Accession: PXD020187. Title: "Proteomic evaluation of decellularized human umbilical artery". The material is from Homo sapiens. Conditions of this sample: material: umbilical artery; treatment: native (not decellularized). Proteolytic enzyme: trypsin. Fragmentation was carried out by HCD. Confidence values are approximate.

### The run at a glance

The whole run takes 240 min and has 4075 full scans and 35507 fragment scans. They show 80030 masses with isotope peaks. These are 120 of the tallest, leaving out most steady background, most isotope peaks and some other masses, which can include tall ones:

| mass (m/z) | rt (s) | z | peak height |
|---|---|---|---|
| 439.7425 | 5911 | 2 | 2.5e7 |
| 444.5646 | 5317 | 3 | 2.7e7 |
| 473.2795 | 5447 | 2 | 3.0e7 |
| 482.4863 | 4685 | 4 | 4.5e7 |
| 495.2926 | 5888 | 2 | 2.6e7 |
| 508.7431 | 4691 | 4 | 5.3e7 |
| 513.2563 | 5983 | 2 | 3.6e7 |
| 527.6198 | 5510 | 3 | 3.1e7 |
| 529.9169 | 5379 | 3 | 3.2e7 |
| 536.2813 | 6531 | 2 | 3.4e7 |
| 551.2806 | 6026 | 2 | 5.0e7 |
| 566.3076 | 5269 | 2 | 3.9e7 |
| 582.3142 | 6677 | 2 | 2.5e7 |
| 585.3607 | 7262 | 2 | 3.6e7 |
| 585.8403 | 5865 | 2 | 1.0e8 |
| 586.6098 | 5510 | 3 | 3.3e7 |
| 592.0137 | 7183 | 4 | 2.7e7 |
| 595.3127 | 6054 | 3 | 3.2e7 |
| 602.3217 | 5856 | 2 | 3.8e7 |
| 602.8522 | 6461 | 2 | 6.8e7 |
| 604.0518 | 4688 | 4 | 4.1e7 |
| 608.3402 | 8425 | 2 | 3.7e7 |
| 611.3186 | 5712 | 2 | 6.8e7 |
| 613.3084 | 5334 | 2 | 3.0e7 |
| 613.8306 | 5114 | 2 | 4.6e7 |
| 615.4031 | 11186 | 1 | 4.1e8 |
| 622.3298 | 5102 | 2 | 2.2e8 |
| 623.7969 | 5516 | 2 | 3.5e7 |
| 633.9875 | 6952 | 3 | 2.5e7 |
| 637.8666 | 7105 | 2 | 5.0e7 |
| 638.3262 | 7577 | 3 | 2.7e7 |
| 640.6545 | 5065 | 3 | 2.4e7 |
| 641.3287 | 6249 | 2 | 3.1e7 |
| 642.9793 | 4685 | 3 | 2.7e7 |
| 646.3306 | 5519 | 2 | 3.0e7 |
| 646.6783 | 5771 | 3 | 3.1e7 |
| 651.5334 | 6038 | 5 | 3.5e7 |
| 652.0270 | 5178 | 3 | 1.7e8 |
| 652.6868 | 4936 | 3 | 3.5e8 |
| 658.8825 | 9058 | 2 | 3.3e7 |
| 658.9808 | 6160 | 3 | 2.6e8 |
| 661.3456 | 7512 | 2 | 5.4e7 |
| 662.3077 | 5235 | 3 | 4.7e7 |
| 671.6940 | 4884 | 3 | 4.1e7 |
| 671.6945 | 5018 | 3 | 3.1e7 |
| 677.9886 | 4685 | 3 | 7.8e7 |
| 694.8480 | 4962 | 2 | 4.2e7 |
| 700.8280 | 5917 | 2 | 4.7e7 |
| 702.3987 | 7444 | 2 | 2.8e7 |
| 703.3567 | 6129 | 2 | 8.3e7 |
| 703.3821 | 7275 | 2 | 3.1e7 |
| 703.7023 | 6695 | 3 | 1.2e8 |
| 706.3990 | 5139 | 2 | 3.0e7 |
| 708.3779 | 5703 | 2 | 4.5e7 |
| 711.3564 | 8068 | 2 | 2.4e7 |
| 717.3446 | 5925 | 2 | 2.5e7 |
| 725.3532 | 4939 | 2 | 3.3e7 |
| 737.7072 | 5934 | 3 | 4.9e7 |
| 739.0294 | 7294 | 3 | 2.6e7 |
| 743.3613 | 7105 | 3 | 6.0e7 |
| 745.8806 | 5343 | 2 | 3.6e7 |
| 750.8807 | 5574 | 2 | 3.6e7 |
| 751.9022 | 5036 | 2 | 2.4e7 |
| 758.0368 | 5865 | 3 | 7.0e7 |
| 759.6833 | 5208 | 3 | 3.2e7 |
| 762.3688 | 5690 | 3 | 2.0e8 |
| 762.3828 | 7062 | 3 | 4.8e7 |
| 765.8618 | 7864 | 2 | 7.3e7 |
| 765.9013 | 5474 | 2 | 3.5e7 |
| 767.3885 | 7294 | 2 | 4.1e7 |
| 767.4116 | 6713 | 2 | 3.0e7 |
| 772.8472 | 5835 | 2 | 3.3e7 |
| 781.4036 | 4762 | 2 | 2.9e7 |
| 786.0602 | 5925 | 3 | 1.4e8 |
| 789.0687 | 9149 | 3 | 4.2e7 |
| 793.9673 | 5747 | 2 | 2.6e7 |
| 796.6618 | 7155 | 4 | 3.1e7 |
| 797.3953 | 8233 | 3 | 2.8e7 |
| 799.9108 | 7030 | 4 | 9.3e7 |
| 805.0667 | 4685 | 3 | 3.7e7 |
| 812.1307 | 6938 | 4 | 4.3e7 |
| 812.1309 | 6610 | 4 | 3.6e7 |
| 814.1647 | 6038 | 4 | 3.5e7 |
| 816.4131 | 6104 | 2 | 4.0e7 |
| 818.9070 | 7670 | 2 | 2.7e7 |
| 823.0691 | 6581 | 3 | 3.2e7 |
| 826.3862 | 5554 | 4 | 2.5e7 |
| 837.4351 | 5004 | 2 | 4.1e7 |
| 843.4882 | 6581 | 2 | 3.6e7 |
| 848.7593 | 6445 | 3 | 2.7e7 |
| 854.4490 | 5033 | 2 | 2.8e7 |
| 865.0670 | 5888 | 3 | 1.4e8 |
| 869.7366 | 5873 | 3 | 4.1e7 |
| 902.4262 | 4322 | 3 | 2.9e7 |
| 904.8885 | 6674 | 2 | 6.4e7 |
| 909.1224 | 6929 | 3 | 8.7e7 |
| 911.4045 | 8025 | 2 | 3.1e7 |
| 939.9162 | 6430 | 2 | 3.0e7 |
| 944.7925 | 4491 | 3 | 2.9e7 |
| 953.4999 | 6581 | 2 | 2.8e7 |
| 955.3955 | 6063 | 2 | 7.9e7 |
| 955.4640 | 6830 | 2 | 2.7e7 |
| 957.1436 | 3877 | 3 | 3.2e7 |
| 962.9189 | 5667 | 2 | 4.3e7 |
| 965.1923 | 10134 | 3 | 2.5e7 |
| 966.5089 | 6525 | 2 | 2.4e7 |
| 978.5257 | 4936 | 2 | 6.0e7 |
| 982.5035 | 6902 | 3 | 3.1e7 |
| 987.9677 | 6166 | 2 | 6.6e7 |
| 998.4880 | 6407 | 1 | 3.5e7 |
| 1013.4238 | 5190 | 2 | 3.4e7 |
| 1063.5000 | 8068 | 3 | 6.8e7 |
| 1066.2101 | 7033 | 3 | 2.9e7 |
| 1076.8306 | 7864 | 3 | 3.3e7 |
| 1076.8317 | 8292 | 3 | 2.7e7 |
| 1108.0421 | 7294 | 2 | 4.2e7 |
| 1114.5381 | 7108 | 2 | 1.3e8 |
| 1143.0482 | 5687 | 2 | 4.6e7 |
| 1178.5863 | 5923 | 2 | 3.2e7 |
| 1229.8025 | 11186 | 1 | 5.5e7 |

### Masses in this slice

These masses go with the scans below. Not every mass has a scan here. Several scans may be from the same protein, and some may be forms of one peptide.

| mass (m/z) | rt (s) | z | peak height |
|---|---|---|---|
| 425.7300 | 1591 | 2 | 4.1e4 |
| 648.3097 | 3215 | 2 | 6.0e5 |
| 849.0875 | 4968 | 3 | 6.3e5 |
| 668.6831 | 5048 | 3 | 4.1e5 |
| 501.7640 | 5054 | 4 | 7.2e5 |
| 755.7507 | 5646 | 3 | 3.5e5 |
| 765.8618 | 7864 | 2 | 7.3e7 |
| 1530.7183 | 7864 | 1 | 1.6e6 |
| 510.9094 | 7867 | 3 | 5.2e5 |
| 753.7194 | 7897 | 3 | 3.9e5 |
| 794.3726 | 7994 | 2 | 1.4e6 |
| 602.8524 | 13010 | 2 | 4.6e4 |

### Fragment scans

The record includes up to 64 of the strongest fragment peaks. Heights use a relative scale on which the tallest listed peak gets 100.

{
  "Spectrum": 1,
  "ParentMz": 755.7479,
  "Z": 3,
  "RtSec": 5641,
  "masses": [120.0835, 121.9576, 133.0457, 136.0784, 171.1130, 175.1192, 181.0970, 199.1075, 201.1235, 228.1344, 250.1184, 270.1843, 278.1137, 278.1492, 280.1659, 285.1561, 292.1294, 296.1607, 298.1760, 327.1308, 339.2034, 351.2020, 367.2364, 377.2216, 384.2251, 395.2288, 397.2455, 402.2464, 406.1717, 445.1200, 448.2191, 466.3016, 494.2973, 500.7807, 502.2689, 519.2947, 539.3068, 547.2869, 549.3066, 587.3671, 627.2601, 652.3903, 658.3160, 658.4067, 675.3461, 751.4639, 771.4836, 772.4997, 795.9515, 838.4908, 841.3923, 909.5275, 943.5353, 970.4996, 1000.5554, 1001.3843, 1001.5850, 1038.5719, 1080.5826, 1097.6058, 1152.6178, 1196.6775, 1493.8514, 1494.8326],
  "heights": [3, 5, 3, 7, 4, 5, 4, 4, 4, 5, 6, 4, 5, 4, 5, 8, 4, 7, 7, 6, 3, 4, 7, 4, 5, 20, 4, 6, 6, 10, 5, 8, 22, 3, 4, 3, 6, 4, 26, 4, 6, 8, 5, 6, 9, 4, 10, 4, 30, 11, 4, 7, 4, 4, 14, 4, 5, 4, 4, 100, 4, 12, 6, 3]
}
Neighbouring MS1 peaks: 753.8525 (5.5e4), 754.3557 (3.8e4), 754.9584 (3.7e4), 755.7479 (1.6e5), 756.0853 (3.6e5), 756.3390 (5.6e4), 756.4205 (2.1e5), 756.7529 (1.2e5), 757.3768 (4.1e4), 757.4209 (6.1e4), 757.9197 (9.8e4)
Top candidate: VGINYQPPTVVPGGDLAK(cam)VQR
P(correct): 90%
From: Tubulin alpha-1A chain (TUBA1A, Q71U36) (or a close relative)
Marked peaks: 175.12 -> y1 | 402.25 -> y3 | 587.37 -> y4 | 658.41 -> y5 | 771.48 -> y6 | 943.54 -> y8 | 1000.56 -> y9 | 500.78 -> y9^2+ | 1097.61 -> y10 | 549.31 -> y10^2+ | 1196.68 -> y11 | 1493.85 -> y14 | 795.95 -> y15^2+ | 270.18 -> b3 | 384.23 -> b4 | 547.29 -> b5 | 675.35 -> b6 | 970.50 -> b9 | 1080.58 -> y10-NH3 | 658.32 -> b6-NH3 | 519.29 -> a5 | 171.11 -> internal GI | 181.10 -> internal PT-H2O | 199.11 -> internal PT | 201.12 -> internal TV | 228.13 -> internal IN | 250.12 -> internal NY-CO | 278.11 -> internal NY | 278.15 -> internal PPT-H2O | 280.17 -> internal PTV-H2O | 285.16 -> internal GIN | 292.13 -> internal YQ | 296.16 -> internal PPT | 298.18 -> internal PTV | 327.13 -> internal PGGD | 395.23 -> internal PPTV | 397.25 -> internal PTVV | 406.17 -> internal NYQ | 448.22 -> internal GINY | 494.30 -> internal PPTVV | 136.08 -> immonium Y

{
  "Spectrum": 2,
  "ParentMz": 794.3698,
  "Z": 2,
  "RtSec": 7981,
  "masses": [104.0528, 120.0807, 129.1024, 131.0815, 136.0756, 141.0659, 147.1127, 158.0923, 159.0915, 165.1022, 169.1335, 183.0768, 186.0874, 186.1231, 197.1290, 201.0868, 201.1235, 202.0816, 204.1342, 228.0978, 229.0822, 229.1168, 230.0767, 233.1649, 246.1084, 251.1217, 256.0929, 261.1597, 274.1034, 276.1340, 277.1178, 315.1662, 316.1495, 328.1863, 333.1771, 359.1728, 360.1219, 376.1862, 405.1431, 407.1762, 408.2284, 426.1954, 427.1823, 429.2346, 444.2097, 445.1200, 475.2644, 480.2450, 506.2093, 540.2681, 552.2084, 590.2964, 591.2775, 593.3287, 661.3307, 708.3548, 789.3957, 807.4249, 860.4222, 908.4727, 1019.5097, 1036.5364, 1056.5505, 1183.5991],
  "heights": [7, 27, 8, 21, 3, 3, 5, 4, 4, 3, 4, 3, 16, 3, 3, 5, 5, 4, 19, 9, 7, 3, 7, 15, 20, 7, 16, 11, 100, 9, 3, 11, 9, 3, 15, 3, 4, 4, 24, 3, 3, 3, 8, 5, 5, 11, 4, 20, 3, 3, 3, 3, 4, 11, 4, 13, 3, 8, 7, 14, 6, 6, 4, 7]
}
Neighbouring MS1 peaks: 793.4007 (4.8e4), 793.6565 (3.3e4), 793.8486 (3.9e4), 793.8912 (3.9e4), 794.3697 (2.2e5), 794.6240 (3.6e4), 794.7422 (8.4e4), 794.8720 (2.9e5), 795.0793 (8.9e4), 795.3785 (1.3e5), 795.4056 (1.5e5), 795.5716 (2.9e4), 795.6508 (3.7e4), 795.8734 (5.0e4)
Top candidate: (cam)-TDMFQTVDLFEGK
P(correct): 75%
From: Transgelin (TAGLN, Q01995), if the peptide is right
Marked peaks: 147.11 -> y1 | 204.13 -> y2 | 333.18 -> y3 | 480.25 -> y4 | 593.33 -> y5 | 708.35 -> y6 | 807.42 -> y7 | 908.47 -> y8 | 1036.54 -> y9 | 1183.60 -> y10 | 274.10 -> b2 | 405.14 -> b3 | 552.21 -> b4 | 129.10 -> y1-H2O | 186.12 -> y2-H2O | 315.17 -> y3-H2O | 316.15 -> y3-NH3 | 1019.51 -> y9-NH3 | 256.09 -> b2-H2O | 131.08 -> a1 | 246.11 -> a2 | 201.12 -> internal TV | 229.12 -> internal DL | 233.16 -> internal LF-CO | 261.16 -> internal LF | 276.13 -> internal FQ | 277.12 -> internal FE | 328.19 -> internal VDL | 376.19 -> internal DLF | 407.18 -> internal MFQ | 429.23 -> internal TVDL | 444.21 -> internal QTVD | 104.05 -> immonium M | 120.08 -> immonium F

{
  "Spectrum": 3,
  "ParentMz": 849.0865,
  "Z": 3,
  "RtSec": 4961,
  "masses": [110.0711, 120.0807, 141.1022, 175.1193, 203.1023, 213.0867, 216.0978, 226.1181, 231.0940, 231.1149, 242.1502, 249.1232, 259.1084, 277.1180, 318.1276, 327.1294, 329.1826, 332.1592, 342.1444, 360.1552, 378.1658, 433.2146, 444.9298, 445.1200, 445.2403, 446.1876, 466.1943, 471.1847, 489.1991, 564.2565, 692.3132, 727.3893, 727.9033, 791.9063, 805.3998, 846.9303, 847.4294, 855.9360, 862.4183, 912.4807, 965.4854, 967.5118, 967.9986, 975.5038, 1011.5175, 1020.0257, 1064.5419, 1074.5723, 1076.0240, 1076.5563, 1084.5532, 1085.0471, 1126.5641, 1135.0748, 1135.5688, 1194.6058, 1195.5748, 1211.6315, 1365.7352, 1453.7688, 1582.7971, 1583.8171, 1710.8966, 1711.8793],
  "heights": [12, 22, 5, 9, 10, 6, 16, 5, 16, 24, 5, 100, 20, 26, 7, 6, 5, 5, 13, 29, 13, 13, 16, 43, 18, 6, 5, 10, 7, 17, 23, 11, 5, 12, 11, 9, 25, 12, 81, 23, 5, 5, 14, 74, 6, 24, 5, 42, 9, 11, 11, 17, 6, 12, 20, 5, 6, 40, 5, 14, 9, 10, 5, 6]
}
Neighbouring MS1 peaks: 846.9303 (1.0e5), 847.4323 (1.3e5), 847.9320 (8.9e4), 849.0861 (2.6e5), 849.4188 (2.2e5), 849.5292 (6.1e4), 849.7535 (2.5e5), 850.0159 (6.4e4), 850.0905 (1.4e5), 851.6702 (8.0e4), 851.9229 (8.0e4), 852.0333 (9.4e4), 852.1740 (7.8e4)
Top candidate: EFTESQLQEGK(cam)HVIGLQMGSNR
P(correct): 70%
From: Transgelin (TAGLN, Q01995), if the peptide is right
Marked peaks: 175.12 -> y1 | 433.21 -> y4 | 564.26 -> y5 | 692.31 -> y6 | 805.40 -> y7 | 862.42 -> y8 | 975.50 -> y9 | 1074.57 -> y10 | 1211.63 -> y11 | 1453.77 -> y13 | 727.39 -> y13^2+ | 1582.80 -> y14 | 791.91 -> y14^2+ | 855.94 -> y15^2+ | 912.48 -> y16^2+ | 1020.03 -> y18^2+ | 1084.55 -> y19^2+ | 1135.07 -> y20^2+ | 277.12 -> b2 | 378.17 -> b3 | 1194.61 -> y11-NH3 | 846.93 -> y15-H2O^2+ | 847.43 -> y15-NH3^2+ | 967.51 -> y17-H2O^2+ | 968.00 -> y17-NH3^2+ | 1011.52 -> y18-NH3^2+ | 1076.02 -> y19-NH3^2+ | 1126.56 -> y20-NH3^2+ | 259.11 -> b2-H2O | 360.16 -> b3-H2O | 489.20 -> b4-H2O | 249.12 -> a2 | 216.10 -> internal SQ | 242.15 -> internal QL | 318.13 -> internal TES | 329.18 -> internal SQL | 446.19 -> internal TESQ | 110.07 -> immonium H | 120.08 -> immonium F | 1085.05 -> y19^2+ iso1 | 1135.57 -> y20^2+ iso1

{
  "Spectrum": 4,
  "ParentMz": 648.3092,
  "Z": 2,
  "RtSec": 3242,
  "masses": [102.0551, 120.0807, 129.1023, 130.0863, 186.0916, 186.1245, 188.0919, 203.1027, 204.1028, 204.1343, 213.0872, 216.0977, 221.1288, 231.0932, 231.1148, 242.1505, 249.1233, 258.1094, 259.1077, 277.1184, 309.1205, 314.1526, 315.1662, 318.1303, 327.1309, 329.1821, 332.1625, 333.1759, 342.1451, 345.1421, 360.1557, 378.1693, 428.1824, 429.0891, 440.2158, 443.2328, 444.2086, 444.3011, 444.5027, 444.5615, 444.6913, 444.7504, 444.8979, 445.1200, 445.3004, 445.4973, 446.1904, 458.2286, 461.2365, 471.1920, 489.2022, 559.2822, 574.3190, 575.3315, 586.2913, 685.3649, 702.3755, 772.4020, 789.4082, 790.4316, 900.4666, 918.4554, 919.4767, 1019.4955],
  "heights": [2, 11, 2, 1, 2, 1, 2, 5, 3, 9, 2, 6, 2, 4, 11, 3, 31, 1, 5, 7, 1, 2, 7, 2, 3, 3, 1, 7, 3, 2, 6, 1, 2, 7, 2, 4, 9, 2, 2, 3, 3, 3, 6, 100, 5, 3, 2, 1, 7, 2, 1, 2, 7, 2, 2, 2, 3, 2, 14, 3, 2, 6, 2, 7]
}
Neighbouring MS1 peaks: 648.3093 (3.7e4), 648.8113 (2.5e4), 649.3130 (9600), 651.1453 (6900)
Top candidate: EFTESQLQEGK
P(correct): 99%
From: Transgelin (TAGLN, Q01995)
Marked peaks: 204.13 -> y2 | 333.18 -> y3 | 461.24 -> y4 | 574.32 -> y5 | 702.38 -> y6 | 789.41 -> y7 | 918.46 -> y8 | 1019.50 -> y9 | 277.12 -> b2 | 378.17 -> b3 | 129.10 -> y1-H2O | 130.09 -> y1-NH3 | 186.12 -> y2-H2O | 315.17 -> y3-H2O | 443.23 -> y4-H2O | 444.21 -> y4-NH3 | 259.11 -> b2-H2O | 360.16 -> b3-H2O | 489.20 -> b4-H2O | 102.06 -> a1 | 249.12 -> a2 | 318.13 -> internal TES | 327.13 -> internal ESQ-H2O | 329.18 -> internal SQL | 345.14 -> internal ESQ | 446.19 -> internal TESQ | 120.08 -> immonium F

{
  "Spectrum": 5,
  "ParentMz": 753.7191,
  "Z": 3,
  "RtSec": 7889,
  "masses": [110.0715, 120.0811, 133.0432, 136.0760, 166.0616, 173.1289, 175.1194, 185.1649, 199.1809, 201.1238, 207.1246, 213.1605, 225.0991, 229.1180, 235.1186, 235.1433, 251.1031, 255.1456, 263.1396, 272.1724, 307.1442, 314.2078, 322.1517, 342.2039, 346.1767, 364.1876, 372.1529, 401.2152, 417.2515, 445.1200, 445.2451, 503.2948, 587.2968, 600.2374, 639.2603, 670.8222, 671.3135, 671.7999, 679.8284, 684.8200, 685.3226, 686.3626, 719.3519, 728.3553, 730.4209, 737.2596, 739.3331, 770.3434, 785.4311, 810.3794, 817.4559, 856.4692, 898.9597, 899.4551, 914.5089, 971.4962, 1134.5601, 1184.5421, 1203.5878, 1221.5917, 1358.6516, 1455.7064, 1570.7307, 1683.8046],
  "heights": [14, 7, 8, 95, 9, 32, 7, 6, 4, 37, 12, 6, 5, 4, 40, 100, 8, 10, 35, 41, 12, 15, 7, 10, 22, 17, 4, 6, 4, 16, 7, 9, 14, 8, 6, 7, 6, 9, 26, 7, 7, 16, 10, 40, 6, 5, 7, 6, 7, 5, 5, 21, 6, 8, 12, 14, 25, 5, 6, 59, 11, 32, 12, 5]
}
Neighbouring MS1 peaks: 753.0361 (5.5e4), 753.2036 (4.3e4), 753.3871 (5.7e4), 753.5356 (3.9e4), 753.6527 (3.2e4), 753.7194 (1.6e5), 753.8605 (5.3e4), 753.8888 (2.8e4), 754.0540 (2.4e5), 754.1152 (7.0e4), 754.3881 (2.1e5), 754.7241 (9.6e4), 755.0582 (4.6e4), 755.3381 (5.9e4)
Top candidate: YVTVLLDPHSYDAVVWEPR
P(correct): 99%
From: Prostacyclin synthase (PTGIS, Q16647)
Marked peaks: 175.12 -> y1 | 272.17 -> y2 | 401.22 -> y3 | 587.30 -> y4 | 686.36 -> y5 | 785.43 -> y6 | 856.47 -> y7 | 971.50 -> y8 | 1134.56 -> y9 | 1221.59 -> y10 | 1358.65 -> y11 | 679.83 -> y11^2+ | 1455.71 -> y12 | 728.36 -> y12^2+ | 1570.73 -> y13 | 1683.80 -> y14 | 898.96 -> y15^2+ | 263.14 -> b2 | 364.19 -> b3 | 255.15 -> y2-NH3 | 1203.59 -> y10-H2O | 670.82 -> y11-H2O^2+ | 671.31 -> y11-NH3^2+ | 719.35 -> y12-H2O^2+ | 346.18 -> b3-H2O | 445.25 -> b4-H2O | 235.14 -> a2 | 173.13 -> internal VT-CO | 185.16 -> internal VL-CO | 201.12 -> internal VT | 207.12 -> internal PH-CO | 213.16 -> internal VL | 225.10 -> internal HS | 229.12 -> internal LD | 235.12 -> internal PH | 251.10 -> internal SY | 314.21 -> internal TVL | 322.15 -> internal PHS | 342.20 -> internal LLD | 110.07 -> immonium H | 136.08 -> immonium Y | 899.46 -> y15^2+ iso1

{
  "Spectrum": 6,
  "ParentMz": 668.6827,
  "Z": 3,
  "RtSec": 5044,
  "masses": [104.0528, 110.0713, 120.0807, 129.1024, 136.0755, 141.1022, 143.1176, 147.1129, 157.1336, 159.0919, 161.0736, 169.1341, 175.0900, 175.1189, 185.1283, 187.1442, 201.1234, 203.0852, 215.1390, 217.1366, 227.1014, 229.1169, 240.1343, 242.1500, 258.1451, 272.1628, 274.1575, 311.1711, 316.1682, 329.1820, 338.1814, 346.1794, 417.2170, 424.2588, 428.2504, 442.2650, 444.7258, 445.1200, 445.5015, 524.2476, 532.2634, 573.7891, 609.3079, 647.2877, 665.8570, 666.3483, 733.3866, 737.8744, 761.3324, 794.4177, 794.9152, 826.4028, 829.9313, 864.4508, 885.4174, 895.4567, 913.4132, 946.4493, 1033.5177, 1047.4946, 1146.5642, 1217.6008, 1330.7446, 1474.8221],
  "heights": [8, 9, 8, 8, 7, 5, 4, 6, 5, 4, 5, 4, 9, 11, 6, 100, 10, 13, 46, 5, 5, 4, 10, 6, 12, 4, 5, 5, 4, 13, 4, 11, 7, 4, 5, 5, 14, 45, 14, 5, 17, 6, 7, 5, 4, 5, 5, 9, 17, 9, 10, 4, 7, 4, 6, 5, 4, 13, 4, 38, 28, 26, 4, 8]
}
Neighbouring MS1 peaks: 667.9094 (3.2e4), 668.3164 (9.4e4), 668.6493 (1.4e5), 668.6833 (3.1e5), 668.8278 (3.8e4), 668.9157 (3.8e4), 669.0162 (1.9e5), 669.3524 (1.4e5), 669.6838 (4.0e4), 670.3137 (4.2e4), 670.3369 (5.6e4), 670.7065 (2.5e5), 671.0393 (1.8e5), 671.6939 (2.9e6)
Top candidate: TLMALGSLAVTK(cam)NDGHYR
P(correct): 90%
From: Transgelin (TAGLN, Q01995)
Marked peaks: 175.12 -> y1 | 338.18 -> y2 | 532.26 -> y4 | 647.29 -> y5 | 761.33 -> y6 | 946.45 -> y7 | 1047.49 -> y8 | 524.25 -> y8^2+ | 1146.56 -> y9 | 573.79 -> y9^2+ | 1217.60 -> y10 | 609.31 -> y10^2+ | 737.87 -> y13^2+ | 794.42 -> y14^2+ | 829.93 -> y15^2+ | 895.46 -> y16^2+ | 215.14 -> b2 | 346.18 -> b3 | 417.22 -> b4 | 187.14 -> a2 | 157.13 -> internal AL-CO | 175.09 -> internal MA-CO | 185.13 -> internal AL | 201.12 -> internal SL | 203.09 -> internal MA | 240.13 -> internal LGS-H2O | 242.15 -> internal ALG | 258.15 -> internal LGS | 272.16 -> internal SLA | 316.17 -> internal LMA | 329.18 -> internal ALGS | 104.05 -> immonium M | 110.07 -> immonium H | 136.08 -> immonium Y | 794.92 -> y14^2+ iso1

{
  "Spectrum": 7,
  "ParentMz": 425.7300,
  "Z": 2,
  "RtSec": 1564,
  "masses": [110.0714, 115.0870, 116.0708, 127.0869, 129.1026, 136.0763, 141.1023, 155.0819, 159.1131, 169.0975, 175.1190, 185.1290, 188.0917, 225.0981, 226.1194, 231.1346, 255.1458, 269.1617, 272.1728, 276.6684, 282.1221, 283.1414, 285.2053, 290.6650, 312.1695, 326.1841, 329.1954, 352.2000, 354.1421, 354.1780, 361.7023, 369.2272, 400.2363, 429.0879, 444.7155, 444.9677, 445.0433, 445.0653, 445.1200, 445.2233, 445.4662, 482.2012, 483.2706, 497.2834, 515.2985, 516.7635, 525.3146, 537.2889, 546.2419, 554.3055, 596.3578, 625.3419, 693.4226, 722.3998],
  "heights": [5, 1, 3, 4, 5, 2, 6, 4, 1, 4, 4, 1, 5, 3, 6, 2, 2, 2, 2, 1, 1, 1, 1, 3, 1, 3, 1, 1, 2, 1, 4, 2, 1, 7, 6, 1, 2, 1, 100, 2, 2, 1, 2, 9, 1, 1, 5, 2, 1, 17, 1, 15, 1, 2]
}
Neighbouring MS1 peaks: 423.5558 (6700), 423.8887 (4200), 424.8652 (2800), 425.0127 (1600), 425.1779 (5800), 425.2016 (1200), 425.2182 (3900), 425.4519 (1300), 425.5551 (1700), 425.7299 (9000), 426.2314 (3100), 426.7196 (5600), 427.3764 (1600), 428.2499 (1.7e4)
Top candidate: QPAHLER
P(correct): 45%
From: BBSome complex member BBS7 (BBS7, Q8IWZ6), if the peptide is right
Marked peaks: 175.12 -> y1 | 554.31 -> y4 | 625.34 -> y5 | 722.40 -> y6 | 361.70 -> y6^2+ | 226.12 -> b2 | 269.16 -> a3 | 110.07 -> immonium H

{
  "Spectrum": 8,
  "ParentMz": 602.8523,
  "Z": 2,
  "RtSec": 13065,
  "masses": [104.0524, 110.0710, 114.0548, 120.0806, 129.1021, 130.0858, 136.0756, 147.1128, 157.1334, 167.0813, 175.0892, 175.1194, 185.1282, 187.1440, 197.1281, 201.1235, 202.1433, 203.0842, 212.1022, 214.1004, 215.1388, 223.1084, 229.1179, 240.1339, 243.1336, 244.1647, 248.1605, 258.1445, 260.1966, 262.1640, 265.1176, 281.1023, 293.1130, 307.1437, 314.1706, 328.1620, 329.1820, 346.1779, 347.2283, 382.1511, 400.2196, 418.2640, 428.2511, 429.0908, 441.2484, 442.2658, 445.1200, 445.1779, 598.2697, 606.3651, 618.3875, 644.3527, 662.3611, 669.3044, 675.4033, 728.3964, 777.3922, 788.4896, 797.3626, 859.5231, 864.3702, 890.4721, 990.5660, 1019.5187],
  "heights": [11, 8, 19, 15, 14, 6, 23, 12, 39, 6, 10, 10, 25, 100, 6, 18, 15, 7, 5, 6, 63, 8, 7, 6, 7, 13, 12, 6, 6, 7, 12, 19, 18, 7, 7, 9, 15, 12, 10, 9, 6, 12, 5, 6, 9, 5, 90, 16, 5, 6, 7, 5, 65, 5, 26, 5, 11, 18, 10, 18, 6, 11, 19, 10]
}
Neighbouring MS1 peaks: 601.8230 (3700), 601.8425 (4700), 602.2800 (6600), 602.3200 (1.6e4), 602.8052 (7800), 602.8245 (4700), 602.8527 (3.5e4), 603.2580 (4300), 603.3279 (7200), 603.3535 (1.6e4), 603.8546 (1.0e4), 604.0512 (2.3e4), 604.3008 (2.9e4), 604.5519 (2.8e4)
Compared with scan 6, the neutral mass is about 799.34 Da lighter. The peaks in common include that scan's b2 and b3. Moved by the same mass: that scan's y7 to 147.11 (y1 here), y8 to 248.16 (y2 here), y9 to 347.23 (y3 here), y10 to 418.26 (y4 here).
Top candidate: TLMALGSLAVTK
P(correct): 99%
From: Transgelin (TAGLN, Q01995)
Marked peaks: 147.11 -> y1 | 248.16 -> y2 | 347.23 -> y3 | 418.26 -> y4 | 618.39 -> y6 | 675.40 -> y7 | 788.49 -> y8 | 859.52 -> y9 | 990.57 -> y10 | 215.14 -> b2 | 346.18 -> b3 | 129.10 -> y1-H2O | 130.09 -> y1-NH3 | 197.13 -> b2-H2O | 187.14 -> a2 | 240.13 -> internal LGS-H2O | 258.14 -> internal LGS | 329.18 -> internal ALGS | 104.05 -> immonium M

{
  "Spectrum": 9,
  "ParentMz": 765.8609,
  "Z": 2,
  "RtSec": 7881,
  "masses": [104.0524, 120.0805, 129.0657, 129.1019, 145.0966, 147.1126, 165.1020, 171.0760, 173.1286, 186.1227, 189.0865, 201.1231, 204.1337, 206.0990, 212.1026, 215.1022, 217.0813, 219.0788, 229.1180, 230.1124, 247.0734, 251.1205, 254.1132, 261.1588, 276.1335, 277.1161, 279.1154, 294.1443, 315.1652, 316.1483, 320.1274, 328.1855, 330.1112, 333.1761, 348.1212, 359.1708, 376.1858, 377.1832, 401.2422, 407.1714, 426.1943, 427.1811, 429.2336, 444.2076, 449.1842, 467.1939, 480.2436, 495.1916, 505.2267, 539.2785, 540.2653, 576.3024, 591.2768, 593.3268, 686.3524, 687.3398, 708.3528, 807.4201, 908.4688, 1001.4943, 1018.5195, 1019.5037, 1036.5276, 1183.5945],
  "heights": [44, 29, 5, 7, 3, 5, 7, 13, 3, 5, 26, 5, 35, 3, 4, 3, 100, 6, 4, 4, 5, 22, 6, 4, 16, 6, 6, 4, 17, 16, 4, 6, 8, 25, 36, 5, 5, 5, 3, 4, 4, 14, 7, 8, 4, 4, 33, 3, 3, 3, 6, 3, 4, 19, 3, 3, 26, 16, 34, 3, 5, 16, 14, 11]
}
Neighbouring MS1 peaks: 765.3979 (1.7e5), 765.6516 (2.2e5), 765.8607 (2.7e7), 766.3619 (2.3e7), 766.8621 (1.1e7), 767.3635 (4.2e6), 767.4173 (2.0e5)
Top candidate: TDMFQTVDLFEGK
P(correct): 99%
From: Transgelin (TAGLN, Q01995)
Marked peaks: 147.11 -> y1 | 204.13 -> y2 | 333.18 -> y3 | 480.24 -> y4 | 593.33 -> y5 | 708.35 -> y6 | 807.42 -> y7 | 908.47 -> y8 | 1036.53 -> y9 | 1183.59 -> y10 | 217.08 -> b2 | 348.12 -> b3 | 495.19 -> b4 | 129.10 -> y1-H2O | 186.12 -> y2-H2O | 315.17 -> y3-H2O | 316.15 -> y3-NH3 | 576.30 -> y5-NH3 | 1018.52 -> y9-H2O | 1019.50 -> y9-NH3 | 330.11 -> b3-H2O | 189.09 -> a2 | 320.13 -> a3 | 467.19 -> a4 | 173.13 -> internal TV-CO | 201.12 -> internal TV | 212.10 -> internal QT-H2O | 215.10 -> internal VD | 219.08 -> internal DM-CO | 229.12 -> internal DL | 230.11 -> internal QT | 247.07 -> internal DM | 251.12 -> internal MF-CO | 261.16 -> internal LF | 276.13 -> internal FQ | 277.12 -> internal FE | 279.12 -> internal MF | 328.19 -> internal VDL | 359.17 -> internal FQT-H2O | 376.19 -> internal DLF | 377.18 -> internal FQT | 407.17 -> internal MFQ | 429.23 -> internal TVDL | 444.21 -> internal QTVD | 505.23 -> internal DLFE | 104.05 -> immonium M | 120.08 -> immonium F

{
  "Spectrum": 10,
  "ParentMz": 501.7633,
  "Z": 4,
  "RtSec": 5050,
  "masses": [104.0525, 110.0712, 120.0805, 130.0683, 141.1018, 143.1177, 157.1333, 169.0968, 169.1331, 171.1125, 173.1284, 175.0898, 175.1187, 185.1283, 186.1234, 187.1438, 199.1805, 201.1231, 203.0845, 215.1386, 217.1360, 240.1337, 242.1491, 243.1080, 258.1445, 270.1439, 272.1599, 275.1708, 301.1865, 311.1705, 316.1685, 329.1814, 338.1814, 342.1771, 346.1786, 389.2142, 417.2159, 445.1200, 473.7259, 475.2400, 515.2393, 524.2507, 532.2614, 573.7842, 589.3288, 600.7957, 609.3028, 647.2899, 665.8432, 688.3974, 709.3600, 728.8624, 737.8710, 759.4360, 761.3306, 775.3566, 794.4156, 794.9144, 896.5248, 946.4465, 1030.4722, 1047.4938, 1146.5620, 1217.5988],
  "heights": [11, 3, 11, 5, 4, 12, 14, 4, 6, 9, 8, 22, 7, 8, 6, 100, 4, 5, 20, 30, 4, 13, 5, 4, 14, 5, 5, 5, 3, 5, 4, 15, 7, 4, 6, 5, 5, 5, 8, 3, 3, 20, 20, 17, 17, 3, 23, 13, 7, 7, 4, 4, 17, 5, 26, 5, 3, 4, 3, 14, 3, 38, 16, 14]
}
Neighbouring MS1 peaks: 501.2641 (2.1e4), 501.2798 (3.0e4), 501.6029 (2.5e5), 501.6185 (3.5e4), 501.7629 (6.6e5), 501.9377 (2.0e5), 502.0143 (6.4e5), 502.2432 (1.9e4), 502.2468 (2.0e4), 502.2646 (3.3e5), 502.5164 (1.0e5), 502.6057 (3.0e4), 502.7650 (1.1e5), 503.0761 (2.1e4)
The same neutral mass as scan 6, at another charge and at about the same time. Recurring here: that scan's y8, y8^2+, y9, y9^2+, y10, y10^2+, y13^2+ and y14^2+.
Top candidate: TLMALGSLAVTK(cam)NDGHYR
P(correct): 90%
From: Transgelin (TAGLN, Q01995)
Marked peaks: 175.12 -> y1 | 338.18 -> y2 | 475.24 -> y3 | 532.26 -> y4 | 647.29 -> y5 | 761.33 -> y6 | 946.45 -> y7 | 473.73 -> y7^2+ | 1047.49 -> y8 | 524.25 -> y8^2+ | 1146.56 -> y9 | 573.78 -> y9^2+ | 1217.60 -> y10 | 609.30 -> y10^2+ | 665.84 -> y11^2+ | 709.36 -> y12^2+ | 737.87 -> y13^2+ | 794.42 -> y14^2+ | 215.14 -> b2 | 346.18 -> b3 | 417.22 -> b4 | 515.24 -> y4-NH3 | 1030.47 -> y8-NH3 | 600.80 -> y10-NH3^2+ | 728.86 -> y13-H2O^2+ | 187.14 -> a2 | 143.12 -> internal LG-CO | 157.13 -> internal AL-CO | 171.11 -> internal LG | 173.13 -> internal SL-CO | 175.09 -> internal MA-CO | 185.13 -> internal AL | 201.12 -> internal SL | 203.08 -> internal MA | 240.13 -> internal LGS-H2O | 242.15 -> internal ALG | 258.14 -> internal LGS | 272.16 -> internal SLA | 316.17 -> internal LMA | 329.18 -> internal ALGS | 104.05 -> immonium M | 110.07 -> immonium H | 794.91 -> y14^2+ iso1

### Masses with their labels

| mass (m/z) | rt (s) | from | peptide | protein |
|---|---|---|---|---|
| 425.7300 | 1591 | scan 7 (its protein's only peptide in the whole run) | QPAHLER (only a guess) | BBS7, if the peptide is right (rests on one peptide) |
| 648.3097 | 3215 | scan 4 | EFTESQLQEGK | TAGLN |
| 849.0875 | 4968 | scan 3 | EFTESQLQEGK(cam)HVIGLQMGSNR (uncertain) | TAGLN, if the peptide is right |
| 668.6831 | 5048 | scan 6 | TLMALGSLAVTK(cam)NDGHYR | TAGLN |
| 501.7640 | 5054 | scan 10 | TLMALGSLAVTK(cam)NDGHYR | TAGLN |
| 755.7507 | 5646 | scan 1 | VGINYQPPTVVPGGDLAK(cam)VQR | TUBA1A (or a close relative) |
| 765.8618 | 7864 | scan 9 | TDMFQTVDLFEGK | TAGLN |
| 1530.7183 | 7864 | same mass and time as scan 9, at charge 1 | TDMFQTVDLFEGK | TAGLN |
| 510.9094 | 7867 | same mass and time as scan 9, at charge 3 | TDMFQTVDLFEGK | TAGLN |
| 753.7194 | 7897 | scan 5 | YVTVLLDPHSYDAVVWEPR | PTGIS |
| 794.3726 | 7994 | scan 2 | (cam)-TDMFQTVDLFEGK (uncertain) | TAGLN, if the peptide is right |
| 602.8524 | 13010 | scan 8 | TLMALGSLAVTK | TAGLN |

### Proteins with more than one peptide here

- Scans 4, 6, 8, 9 and 10: 4 peptides of Transgelin (TAGLN, Q01995). These scans cover residues 109-121, 129-146 and 162-172 of its 201 residues. Scans 2 and 3 may belong here too.